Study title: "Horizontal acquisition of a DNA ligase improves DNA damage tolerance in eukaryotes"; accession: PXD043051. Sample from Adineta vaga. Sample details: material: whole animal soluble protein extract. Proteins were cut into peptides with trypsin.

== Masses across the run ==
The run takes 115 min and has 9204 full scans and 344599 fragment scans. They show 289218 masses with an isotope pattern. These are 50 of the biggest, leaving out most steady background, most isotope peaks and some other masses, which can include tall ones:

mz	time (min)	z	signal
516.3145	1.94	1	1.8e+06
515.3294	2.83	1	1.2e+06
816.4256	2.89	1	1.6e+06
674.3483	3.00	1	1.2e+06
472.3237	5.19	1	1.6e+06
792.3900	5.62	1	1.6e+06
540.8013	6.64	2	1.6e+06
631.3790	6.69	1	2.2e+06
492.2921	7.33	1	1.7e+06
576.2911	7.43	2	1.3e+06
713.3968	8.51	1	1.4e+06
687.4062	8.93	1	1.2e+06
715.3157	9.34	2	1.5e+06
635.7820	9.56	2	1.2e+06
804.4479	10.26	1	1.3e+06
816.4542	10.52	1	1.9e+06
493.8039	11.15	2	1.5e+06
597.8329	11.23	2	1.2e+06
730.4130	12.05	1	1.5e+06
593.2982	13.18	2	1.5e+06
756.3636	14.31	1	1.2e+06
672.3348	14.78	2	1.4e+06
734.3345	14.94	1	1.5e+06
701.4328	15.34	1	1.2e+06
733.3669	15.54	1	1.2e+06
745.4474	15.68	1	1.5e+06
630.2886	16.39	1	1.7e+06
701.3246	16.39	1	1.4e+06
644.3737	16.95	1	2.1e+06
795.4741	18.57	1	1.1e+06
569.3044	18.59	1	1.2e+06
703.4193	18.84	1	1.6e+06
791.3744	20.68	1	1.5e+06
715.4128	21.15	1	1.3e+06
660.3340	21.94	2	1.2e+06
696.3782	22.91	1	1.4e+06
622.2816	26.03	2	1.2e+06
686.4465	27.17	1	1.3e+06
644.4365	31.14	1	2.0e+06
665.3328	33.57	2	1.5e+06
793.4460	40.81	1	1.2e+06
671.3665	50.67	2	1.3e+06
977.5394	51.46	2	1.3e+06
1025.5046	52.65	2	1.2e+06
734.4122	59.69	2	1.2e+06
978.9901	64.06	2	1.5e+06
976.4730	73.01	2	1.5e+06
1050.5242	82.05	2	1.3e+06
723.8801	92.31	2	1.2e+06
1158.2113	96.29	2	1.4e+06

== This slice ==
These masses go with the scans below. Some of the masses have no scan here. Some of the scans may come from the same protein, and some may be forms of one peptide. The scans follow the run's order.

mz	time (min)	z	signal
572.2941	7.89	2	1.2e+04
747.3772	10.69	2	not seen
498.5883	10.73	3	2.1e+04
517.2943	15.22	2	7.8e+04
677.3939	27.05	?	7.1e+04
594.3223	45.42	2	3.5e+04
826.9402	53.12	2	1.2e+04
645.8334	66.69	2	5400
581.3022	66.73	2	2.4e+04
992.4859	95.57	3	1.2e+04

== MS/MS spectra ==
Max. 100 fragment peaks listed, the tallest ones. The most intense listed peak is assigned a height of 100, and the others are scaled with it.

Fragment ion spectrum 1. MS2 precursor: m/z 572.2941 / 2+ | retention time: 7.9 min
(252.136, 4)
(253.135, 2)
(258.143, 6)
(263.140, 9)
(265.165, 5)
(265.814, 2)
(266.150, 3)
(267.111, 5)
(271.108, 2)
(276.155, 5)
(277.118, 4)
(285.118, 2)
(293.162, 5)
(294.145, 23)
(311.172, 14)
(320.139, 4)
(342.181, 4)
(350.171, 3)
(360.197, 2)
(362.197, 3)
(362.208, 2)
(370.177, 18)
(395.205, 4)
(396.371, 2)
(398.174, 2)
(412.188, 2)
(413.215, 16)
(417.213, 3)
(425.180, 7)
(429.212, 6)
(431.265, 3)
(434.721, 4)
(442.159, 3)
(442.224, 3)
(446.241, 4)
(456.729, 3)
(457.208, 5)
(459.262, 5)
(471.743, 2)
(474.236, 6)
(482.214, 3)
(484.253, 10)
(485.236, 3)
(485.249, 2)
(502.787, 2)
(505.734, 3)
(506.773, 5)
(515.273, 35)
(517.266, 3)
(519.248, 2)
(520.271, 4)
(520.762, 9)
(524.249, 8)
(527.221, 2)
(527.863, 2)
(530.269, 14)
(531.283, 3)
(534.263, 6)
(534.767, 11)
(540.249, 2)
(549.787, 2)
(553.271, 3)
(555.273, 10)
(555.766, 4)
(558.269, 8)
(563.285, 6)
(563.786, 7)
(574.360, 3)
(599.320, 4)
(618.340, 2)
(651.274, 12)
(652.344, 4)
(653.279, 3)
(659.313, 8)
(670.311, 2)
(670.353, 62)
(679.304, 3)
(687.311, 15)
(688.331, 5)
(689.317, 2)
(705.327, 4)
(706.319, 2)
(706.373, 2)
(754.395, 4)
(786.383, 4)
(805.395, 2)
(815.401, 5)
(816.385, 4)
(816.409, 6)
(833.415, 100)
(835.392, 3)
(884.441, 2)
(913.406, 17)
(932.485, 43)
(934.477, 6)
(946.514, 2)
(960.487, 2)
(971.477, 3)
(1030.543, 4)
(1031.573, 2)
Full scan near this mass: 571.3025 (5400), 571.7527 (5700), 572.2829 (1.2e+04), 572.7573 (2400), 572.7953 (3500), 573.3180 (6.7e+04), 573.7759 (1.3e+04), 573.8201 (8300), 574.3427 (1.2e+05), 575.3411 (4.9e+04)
Annotated peaks: 276.155 = y2 +EK | 413.215 = y3 +H | 484.253 = y4 +A | 670.353 = y6 +VS | 833.415 = y7 +Y | 417.213 = y7++ | 932.485 = y8 +V | 515.273 = y9++ +P | 311.172 = b3 +NPV | 474.236 = b4 +Y | 434.721 = b8++ | 258.143 = y2-H2O | 395.205 = y3-H2O | 553.271 = y5-H2O | 652.344 = y6-H2O | 815.401 = y7-H2O | 816.385 = y7-NH3 | 293.162 = b3-H2O | 294.145 = b3-NH3 | 457.208 = b4-NH3 | 446.241 = a4 | 563.285 = prec-H2O++ | 563.786 = prec-NH3++ | 263.140 = int. VY | 267.111 = int. HE | 350.171 = int. YVS | 362.208 = int. VYV | 425.180 = int. SAHE | 459.262 = int. PVYV
Putative peptide: NPVYVSAHEK
Confidence in the match: very strong

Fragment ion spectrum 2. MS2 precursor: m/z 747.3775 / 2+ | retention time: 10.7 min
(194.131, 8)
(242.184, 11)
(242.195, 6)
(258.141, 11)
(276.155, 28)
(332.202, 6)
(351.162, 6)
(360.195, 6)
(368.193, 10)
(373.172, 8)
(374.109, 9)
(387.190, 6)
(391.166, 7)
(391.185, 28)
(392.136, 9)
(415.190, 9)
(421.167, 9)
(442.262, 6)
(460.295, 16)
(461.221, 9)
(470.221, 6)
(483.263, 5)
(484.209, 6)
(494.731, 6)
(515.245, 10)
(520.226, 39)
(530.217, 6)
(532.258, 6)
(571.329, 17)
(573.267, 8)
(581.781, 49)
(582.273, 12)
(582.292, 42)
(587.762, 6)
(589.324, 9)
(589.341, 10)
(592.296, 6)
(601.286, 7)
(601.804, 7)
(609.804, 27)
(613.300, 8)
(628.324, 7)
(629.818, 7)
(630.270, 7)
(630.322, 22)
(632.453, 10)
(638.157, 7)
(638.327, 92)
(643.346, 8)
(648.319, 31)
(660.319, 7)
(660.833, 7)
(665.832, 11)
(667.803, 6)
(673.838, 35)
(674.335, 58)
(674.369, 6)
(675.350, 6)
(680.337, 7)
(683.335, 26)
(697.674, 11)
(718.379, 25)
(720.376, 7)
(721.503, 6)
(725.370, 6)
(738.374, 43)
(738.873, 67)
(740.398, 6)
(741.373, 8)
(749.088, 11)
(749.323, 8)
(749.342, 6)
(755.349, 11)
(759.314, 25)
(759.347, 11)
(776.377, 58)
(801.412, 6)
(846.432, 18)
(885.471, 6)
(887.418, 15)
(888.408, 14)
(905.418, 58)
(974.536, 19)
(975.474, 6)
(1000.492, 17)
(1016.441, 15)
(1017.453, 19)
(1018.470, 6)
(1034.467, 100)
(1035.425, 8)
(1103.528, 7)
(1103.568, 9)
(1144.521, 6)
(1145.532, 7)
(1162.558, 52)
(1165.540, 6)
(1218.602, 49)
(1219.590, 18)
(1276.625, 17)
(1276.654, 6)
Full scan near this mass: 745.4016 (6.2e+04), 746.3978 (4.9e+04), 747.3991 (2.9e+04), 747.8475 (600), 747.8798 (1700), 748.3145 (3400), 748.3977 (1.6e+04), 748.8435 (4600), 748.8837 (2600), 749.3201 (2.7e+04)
Annotated peaks: 276.155 = y2 +EK | 391.185 = y3 +D | 520.226 = y4 +E | 648.319 = y5 +K | 776.377 = y6 +Q | 905.418 = y7 +E | 1034.467 = y8 +E | 1162.558 = y9 +K | 581.781 = y9++ | 638.327 = y10++ +L | 673.838 = y11++ +A | 332.202 = b3 +FAL | 460.295 = b4 +K | 589.341 = b5 +E | 718.379 = b6 +E | 846.432 = b7 +Q | 974.536 = b8 +K | 1103.568 = b9 +E | 1218.602 = b10 +D | 609.804 = b10++ | 674.335 = b11++ +E | 258.141 = y2-H2O | 373.172 = y3-H2O | 759.347 = y6-NH3 | 887.418 = y7-H2O | 888.408 = y7-NH3 | 1016.441 = y8-H2O | 1017.453 = y8-NH3 | 1145.532 = y9-NH3 | 573.267 = y9-NH3++ | 629.818 = y10-NH3++ | 571.329 = b5-H2O | 601.286 = b10-NH3++ | 738.374 = prec-H2O++ | 738.873 = prec-NH3++ | 387.190 = int. KEE | 515.245 = int. KEEQ
Putative peptide: FALKEEQKEDEK
Confidence in the match: very strong

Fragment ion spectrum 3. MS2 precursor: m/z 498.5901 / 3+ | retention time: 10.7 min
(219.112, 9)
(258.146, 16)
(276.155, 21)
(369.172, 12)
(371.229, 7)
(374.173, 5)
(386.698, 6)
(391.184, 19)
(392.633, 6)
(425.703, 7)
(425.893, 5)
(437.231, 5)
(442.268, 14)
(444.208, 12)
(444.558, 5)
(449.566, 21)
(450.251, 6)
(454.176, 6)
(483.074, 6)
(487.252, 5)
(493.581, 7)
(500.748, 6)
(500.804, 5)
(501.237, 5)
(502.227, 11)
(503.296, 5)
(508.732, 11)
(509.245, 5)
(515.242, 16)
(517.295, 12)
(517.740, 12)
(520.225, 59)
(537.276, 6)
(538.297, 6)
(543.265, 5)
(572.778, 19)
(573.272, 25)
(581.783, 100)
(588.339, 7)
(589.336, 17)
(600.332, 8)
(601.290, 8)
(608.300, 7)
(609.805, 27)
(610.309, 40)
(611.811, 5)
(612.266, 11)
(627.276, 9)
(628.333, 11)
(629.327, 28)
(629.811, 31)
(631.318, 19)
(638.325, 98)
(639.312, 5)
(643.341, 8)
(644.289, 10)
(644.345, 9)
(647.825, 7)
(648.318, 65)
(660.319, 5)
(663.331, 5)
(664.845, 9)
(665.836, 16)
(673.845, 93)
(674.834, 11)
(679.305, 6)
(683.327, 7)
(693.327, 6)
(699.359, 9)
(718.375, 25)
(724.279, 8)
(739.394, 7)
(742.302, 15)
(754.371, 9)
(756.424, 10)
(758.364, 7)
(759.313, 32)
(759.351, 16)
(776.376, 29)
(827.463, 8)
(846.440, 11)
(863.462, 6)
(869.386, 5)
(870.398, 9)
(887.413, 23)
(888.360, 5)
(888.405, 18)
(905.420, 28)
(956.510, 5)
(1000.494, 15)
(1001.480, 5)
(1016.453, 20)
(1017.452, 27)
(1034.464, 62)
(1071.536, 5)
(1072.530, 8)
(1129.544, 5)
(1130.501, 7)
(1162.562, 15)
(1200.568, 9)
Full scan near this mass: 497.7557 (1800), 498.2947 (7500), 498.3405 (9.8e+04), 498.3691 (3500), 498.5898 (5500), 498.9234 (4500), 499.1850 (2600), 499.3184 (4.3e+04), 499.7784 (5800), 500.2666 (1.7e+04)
Same neutral mass as scan 2, at another charge and at about the same time. Recurring here: scan 2's y5, y6, y7, y8, y9, y9++, y10++ and y11++.
Annotated peaks: 276.155 = y2 +EK | 391.184 = y3 +D | 520.225 = y4 +E | 648.318 = y5 +K | 776.376 = y6 +Q | 905.420 = y7 +E | 1034.464 = y8 +E | 517.740 = y8++ | 1162.562 = y9 +K | 581.783 = y9++ | 638.325 = y10++ +L | 673.845 = y11++ +A | 449.566 = y11+++ | 219.112 = b2 +FA | 589.336 = b5 +LKE | 718.375 = b6 +E | 846.440 = b7 +Q | 609.805 = b10++ +KED | 258.146 = y2-H2O | 758.364 = y6-H2O | 759.351 = y6-NH3 | 887.413 = y7-H2O | 888.405 = y7-NH3 | 444.208 = y7-H2O++ | 1016.453 = y8-H2O | 508.732 = y8-H2O++ | 572.778 = y9-H2O++ | 573.272 = y9-NH3++ | 629.327 = y10-H2O++ | 629.811 = y10-NH3++ | 664.845 = y11-H2O++ | 956.510 = b8-H2O | 601.290 = b10-NH3++ | 371.229 = int. LKE | 442.268 = int. ALKE | 610.309 = b10++ iso1
Putative peptide: FALKEEQKEDEK
Confidence in the match: very strong

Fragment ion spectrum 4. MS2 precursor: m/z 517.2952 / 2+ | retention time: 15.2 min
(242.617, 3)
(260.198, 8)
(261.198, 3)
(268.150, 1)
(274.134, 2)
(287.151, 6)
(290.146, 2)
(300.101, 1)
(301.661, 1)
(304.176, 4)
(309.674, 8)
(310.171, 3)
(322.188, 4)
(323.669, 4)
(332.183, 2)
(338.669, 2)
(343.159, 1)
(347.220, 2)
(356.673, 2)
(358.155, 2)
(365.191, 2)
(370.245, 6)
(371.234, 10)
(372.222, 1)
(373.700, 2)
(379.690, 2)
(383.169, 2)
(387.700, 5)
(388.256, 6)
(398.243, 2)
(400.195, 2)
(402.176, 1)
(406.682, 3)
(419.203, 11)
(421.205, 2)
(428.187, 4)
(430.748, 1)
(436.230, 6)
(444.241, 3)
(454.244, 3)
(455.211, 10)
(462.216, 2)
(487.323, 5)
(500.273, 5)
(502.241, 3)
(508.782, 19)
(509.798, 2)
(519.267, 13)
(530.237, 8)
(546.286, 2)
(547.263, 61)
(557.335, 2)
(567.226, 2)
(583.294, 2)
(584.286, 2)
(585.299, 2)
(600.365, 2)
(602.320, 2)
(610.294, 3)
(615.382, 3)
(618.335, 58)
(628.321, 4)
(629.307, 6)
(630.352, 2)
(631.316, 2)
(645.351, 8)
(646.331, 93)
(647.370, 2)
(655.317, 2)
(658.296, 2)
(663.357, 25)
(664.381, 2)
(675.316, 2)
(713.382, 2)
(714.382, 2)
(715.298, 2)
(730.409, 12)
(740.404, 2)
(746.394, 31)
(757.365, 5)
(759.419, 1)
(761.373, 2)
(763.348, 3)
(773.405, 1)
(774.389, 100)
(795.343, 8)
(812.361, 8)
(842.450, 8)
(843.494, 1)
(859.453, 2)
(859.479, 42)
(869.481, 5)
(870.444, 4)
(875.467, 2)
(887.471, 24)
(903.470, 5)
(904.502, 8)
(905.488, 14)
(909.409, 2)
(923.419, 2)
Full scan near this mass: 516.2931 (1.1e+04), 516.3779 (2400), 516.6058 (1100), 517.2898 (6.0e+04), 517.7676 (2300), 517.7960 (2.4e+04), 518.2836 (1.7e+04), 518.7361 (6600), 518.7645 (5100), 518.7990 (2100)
Annotated peaks: 260.198 = y2 +LK | 388.256 = y3 +Q | 487.323 = y4 +V | 615.382 = y5 +Q | 730.409 = y6 +D | 304.176 = b2 +FR | 419.203 = b3 +D | 547.263 = b4 +Q | 274.134 = b4++ | 646.331 = b5 +V | 323.669 = b5++ | 774.389 = b6 +Q | 387.700 = b6++ | 887.471 = b7 +L | 444.241 = b7++ | 370.245 = y3-H2O | 713.382 = y6-NH3 | 869.481 = y7-NH3 | 287.151 = b2-NH3 | 402.176 = b3-NH3 | 530.237 = b4-NH3 | 628.321 = b5-H2O | 629.307 = b5-NH3 | 757.365 = b6-NH3 | 870.444 = b7-NH3 | 519.267 = a4 | 618.335 = a5 | 746.394 = a6 | 859.479 = a7 | 508.782 = prec-NH3++ | 343.159 = int. DQV | 400.195 = int. RDQ
Putative peptide: FRDQVQLK
Confidence in the match: very strong

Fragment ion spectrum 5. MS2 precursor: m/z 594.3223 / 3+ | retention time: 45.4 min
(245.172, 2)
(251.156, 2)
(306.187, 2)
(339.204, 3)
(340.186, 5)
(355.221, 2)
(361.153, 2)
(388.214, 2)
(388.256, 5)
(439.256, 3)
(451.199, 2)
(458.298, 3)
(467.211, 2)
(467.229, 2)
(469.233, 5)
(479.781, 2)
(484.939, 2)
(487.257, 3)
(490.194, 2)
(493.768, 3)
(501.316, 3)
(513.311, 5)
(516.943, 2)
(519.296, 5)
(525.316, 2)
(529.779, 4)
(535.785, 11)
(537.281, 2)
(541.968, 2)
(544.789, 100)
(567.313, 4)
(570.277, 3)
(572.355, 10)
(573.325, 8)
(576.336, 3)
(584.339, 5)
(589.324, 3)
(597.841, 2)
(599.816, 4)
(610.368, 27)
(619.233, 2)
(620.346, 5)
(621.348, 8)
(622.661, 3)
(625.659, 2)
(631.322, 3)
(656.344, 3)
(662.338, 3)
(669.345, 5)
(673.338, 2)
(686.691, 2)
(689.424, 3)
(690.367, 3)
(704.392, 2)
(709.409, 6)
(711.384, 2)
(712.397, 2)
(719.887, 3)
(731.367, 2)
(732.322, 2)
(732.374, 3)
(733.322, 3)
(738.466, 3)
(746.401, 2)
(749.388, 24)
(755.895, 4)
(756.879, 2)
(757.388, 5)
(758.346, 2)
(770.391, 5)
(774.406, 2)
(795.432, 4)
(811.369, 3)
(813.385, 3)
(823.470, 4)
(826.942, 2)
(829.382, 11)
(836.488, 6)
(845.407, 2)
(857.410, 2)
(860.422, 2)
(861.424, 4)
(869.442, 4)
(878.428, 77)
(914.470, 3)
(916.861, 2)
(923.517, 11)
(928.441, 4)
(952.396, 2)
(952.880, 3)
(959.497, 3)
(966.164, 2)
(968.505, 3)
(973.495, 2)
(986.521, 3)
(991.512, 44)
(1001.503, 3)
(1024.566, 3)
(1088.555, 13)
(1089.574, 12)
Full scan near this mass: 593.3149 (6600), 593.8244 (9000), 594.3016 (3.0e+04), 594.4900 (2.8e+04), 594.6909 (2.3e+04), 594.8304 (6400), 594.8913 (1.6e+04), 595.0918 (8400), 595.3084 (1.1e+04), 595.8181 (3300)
Annotated peaks: 458.298 = y4 | 573.325 = y5 +D | 823.470 = y7 +IH | 986.521 = y8 +Y | 493.768 = y8++ | 656.344 = y11++ +NPN | 770.391 = y13++ +EV | 826.942 = y14++ +I | 584.339 = b5 | 795.432 = b7 +PN | 662.338 = b11++ | 968.505 = y8-H2O | 567.313 = b5-NH3
Putative peptide: KIEVNPNYIHDLTPK
Confidence in the match: weak

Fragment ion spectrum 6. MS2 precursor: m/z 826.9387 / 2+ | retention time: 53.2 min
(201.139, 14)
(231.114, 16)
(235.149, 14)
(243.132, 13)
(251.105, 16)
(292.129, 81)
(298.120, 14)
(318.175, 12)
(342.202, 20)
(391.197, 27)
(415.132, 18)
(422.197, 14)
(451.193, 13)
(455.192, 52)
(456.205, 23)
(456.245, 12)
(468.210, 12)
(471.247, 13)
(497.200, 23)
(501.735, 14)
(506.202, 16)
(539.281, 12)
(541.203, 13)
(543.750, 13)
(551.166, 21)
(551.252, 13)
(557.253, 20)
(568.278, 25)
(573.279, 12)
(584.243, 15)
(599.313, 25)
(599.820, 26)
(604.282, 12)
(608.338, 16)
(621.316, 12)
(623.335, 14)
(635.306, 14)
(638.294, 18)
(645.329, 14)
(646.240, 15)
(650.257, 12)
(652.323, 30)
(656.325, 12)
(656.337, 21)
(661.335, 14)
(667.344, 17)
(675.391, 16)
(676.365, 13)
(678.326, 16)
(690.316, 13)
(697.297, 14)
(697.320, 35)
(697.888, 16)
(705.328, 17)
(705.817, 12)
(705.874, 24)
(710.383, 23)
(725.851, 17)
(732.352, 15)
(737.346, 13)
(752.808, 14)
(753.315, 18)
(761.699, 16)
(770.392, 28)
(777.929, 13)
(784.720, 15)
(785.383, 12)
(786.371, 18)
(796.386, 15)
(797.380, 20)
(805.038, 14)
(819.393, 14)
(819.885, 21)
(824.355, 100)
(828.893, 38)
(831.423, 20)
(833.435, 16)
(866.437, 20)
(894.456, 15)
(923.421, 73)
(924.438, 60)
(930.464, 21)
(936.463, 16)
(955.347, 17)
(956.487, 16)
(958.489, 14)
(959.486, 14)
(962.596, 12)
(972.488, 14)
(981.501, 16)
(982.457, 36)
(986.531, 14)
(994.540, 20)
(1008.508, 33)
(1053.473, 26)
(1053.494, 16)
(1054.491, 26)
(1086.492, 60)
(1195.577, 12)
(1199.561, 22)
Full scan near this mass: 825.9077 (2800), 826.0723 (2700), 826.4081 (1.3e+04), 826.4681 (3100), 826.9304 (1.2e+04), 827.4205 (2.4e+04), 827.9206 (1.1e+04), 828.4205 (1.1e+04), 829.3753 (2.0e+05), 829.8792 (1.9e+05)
Annotated peaks: 710.383 = y6 | 986.531 = y8 +YI | 599.313 = y10++ +PN | 656.337 = y11++ +N | 705.874 = y12++ +V | 770.392 = y13++ +E | 243.132 = b2 +IE | 342.202 = b3 +V | 456.245 = b4 +N | 667.344 = b6 +PN | 1195.577 = b10 | 599.820 = y10++ iso1
Putative peptide: IEVNPNYIHDLTPK
Confidence in the match: strong

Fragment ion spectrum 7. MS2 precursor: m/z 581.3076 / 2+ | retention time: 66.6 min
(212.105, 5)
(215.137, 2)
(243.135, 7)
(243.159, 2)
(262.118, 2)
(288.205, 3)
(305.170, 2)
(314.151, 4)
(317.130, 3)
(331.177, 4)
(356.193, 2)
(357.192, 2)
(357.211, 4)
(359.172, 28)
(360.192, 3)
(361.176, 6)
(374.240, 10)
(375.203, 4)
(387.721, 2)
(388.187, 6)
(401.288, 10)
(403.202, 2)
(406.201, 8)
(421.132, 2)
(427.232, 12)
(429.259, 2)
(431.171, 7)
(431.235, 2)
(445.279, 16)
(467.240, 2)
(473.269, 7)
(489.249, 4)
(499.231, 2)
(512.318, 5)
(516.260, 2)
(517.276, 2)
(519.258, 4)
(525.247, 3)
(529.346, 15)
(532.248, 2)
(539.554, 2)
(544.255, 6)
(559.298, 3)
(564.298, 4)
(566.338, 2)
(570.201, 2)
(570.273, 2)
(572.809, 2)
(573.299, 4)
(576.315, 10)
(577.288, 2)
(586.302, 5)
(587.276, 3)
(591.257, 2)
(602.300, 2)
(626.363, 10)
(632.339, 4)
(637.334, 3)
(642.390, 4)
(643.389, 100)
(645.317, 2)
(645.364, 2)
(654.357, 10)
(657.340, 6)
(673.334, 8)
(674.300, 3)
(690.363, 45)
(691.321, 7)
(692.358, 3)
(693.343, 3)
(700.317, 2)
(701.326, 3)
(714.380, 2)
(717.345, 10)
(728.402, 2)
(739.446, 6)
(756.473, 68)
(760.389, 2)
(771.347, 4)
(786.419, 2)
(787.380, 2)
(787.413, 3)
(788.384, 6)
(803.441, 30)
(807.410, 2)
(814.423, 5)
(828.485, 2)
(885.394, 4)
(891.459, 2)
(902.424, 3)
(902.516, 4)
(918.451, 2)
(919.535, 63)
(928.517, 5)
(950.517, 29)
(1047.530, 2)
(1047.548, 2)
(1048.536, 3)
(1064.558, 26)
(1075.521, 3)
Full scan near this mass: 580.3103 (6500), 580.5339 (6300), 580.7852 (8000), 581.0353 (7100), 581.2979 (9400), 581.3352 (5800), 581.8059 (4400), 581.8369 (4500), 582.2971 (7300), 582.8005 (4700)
Annotated peaks: 374.240 = y3 +NLK | 445.279 = y4 +A | 576.315 = y5 +M | 690.363 = y6 +N | 803.441 = y7 +I | 950.517 = y8 +F | 1064.558 = y9 +N | 212.105 = b2 +PN | 359.172 = b3 +F | 586.302 = b5 +IN | 717.345 = b6 +M | 788.384 = b7 +A | 902.424 = b8 +N | 357.211 = y3-NH3 | 559.298 = y5-NH3 | 673.334 = y6-NH3 | 786.419 = y7-NH3 | 467.240 = y8-NH3++ | 1047.530 = y9-NH3 | 700.317 = b6-NH3 | 771.347 = b7-NH3 | 885.394 = b8-NH3 | 331.177 = a3 | 760.389 = a7 | 317.130 = int. NMA | 375.203 = int. NFI | 431.171 = int. NMAN | 489.249 = int. NFIN | 1048.536 = y9-NH3 iso1
Putative peptide: PNFINMANLK
Confidence in the match: very strong

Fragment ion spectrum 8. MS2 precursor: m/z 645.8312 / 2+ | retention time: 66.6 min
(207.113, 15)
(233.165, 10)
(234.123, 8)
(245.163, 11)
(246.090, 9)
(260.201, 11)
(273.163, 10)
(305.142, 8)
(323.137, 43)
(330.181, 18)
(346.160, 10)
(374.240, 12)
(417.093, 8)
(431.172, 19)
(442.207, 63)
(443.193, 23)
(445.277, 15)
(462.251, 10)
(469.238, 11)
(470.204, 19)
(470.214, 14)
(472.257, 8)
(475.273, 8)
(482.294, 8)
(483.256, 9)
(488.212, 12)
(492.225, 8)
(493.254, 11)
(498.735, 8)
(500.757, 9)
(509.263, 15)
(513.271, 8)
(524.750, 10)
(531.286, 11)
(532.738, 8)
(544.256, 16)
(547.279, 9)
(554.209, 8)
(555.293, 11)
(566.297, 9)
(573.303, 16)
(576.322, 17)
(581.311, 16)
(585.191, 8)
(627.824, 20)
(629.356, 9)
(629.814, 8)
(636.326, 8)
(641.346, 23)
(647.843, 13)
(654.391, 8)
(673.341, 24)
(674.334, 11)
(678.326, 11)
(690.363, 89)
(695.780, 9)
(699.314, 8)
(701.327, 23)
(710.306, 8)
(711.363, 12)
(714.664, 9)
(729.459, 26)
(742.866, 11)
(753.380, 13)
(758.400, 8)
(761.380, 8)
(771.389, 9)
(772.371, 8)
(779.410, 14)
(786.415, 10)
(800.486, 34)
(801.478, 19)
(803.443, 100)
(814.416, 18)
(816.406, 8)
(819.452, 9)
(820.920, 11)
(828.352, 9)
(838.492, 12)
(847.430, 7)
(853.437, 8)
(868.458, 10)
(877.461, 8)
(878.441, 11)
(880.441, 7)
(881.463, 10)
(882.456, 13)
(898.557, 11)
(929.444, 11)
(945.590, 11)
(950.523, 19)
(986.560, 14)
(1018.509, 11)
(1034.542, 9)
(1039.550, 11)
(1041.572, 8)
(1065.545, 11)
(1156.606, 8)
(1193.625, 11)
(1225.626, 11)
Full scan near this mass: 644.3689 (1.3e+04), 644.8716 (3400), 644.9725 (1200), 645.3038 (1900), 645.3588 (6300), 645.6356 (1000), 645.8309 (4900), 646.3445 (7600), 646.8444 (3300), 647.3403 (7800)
Against scan 7, this peptide measures about 129.05 Da heavier. Recurring here: that scan's y3, y4, y5, y6, y7 and y8. Shifted by that mass: that scan's b3 to 488.212 (b4 here).
Annotated peaks: 260.201 = y2 +LK | 374.240 = y3 +N | 445.277 = y4 +A | 576.322 = y5 +M | 690.363 = y6 +N | 803.443 = y7 +I | 950.523 = y8 +F | 581.311 = y10++ +PN | 488.212 = b4 | 673.341 = y6-NH3 | 786.415 = y7-NH3 | 323.137 = b3-H2O | 470.204 = b4-H2O | 431.172 = int. NMAN | 472.257 = int. PNFI
Putative peptide: EPNFINMANLK
Confidence in the match: very strong

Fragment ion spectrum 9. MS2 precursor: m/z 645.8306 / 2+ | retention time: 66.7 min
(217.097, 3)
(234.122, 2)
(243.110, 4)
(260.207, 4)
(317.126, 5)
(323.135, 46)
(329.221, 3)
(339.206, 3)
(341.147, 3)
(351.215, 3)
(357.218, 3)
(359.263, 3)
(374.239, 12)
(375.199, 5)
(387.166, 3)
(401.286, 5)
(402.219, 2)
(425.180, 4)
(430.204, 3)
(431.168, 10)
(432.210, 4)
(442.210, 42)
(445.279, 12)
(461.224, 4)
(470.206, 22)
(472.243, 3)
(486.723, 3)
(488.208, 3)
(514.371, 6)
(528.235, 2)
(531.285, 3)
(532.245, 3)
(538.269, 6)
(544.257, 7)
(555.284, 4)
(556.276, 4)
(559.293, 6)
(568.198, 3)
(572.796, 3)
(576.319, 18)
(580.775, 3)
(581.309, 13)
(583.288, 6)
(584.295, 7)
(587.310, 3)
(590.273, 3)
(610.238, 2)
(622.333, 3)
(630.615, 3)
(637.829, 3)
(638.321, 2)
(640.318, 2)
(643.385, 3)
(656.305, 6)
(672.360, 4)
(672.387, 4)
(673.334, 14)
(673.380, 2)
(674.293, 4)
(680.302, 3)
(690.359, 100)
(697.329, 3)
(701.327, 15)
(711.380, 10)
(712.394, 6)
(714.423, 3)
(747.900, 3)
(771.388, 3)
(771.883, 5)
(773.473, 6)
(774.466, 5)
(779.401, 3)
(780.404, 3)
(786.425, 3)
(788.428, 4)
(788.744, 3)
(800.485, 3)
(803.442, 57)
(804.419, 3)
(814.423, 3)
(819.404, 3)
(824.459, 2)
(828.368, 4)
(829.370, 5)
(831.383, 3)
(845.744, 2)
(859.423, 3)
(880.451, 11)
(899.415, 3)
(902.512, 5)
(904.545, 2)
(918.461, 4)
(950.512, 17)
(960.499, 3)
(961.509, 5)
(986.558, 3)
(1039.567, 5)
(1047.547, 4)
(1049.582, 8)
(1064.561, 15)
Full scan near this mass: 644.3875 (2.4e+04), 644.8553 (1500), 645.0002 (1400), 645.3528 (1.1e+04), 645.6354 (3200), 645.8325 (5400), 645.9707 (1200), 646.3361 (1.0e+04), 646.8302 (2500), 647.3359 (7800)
Same precursor as scan 8 and at about the same time. Shared peaks include that scan's b4, y3, y4, y5, y6, y7, y8 and y10++.
Annotated peaks: 374.239 = y3 +NLK | 445.279 = y4 +A | 576.319 = y5 +M | 690.359 = y6 +N | 803.442 = y7 +I | 402.219 = y7++ | 950.512 = y8 +F | 1064.561 = y9 +N | 581.309 = y10++ +P | 341.147 = b3 +EPN | 488.208 = b4 +F | 357.218 = y3-NH3 | 559.293 = y5-NH3 | 673.334 = y6-NH3 | 786.425 = y7-NH3 | 572.796 = y10-NH3++ | 323.135 = b3-H2O | 470.206 = b4-H2O | 583.288 = b5-H2O | 697.329 = b6-H2O | 828.368 = b7-H2O | 899.415 = b8-H2O | 317.126 = int. NMA | 375.199 = int. NFI | 431.168 = int. NMAN
Putative peptide: EPNFINMANLK
Confidence in the match: very strong

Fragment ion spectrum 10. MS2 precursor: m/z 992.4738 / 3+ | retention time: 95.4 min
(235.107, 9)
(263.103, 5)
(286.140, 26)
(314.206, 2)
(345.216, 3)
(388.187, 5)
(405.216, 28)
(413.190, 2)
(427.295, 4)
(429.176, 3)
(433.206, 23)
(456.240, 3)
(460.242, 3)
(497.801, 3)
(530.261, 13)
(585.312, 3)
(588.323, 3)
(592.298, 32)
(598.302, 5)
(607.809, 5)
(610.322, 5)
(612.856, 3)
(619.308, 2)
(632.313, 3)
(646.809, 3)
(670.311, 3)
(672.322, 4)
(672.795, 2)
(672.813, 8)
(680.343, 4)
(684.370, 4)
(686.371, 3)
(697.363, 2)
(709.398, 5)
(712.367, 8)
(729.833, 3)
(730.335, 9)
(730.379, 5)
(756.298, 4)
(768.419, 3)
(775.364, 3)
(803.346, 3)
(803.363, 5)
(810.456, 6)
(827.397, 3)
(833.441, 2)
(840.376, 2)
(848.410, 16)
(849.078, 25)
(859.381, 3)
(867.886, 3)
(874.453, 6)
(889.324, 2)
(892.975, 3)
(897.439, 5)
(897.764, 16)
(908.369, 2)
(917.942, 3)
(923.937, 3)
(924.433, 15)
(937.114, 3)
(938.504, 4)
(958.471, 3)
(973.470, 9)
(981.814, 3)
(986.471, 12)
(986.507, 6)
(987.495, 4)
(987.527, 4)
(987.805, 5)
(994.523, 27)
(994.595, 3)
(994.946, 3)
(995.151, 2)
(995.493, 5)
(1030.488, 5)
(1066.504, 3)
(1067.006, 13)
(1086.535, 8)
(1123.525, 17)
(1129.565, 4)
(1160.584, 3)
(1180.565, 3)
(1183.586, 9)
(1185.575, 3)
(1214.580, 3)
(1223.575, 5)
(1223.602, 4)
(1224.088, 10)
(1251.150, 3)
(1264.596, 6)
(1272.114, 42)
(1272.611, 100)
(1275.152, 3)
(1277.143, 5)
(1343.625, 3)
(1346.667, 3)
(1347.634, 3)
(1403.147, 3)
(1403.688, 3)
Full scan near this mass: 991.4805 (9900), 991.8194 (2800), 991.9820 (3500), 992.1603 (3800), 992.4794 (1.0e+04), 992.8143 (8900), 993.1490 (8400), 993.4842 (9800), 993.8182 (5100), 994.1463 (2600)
Annotated peaks: nothing assigned
Putative peptide: unassigned

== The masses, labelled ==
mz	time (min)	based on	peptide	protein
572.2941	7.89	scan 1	NPVYVSAHEK	ATP-dependent RNA helicase (A0A814G527)
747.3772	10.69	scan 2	FALKEEQKEDEK	Troponin I (A0A816ES91)
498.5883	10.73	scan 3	FALKEEQKEDEK	Troponin I (A0A816ES91)
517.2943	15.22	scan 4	FRDQVQLK	Troponin I (A0A816ES91)
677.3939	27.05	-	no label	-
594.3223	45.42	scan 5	KIEVNPNYIHDLTPK (only a guess)	ATP-dependent RNA helicase (A0A814G527), if the peptide is right
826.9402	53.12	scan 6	IEVNPNYIHDLTPK	ATP-dependent RNA helicase (A0A814G527)
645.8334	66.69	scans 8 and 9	EPNFINMANLK	Troponin I (A0A816ES91)
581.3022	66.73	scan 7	PNFINMANLK	Troponin I (A0A816ES91)
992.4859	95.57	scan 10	no label	-

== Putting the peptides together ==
- Scans 1 and 6: 2 peptides of ATP-dependent RNA helicase (EDS130_LOCUS14488, A0A814G527, Adineta ricciae). These scans cover residues 1635-1644 and 1806-1819 of its 2039 residues. Scan 5 may belong here too.
- Scans 2, 3, 4, 7, 8 and 9: 4 peptides of Troponin I (EDS130_LOCUS27884, A0A816ES91, Adineta ricciae). These scans cover residues 164-174, 180-191 and 194-201 of its 210 residues.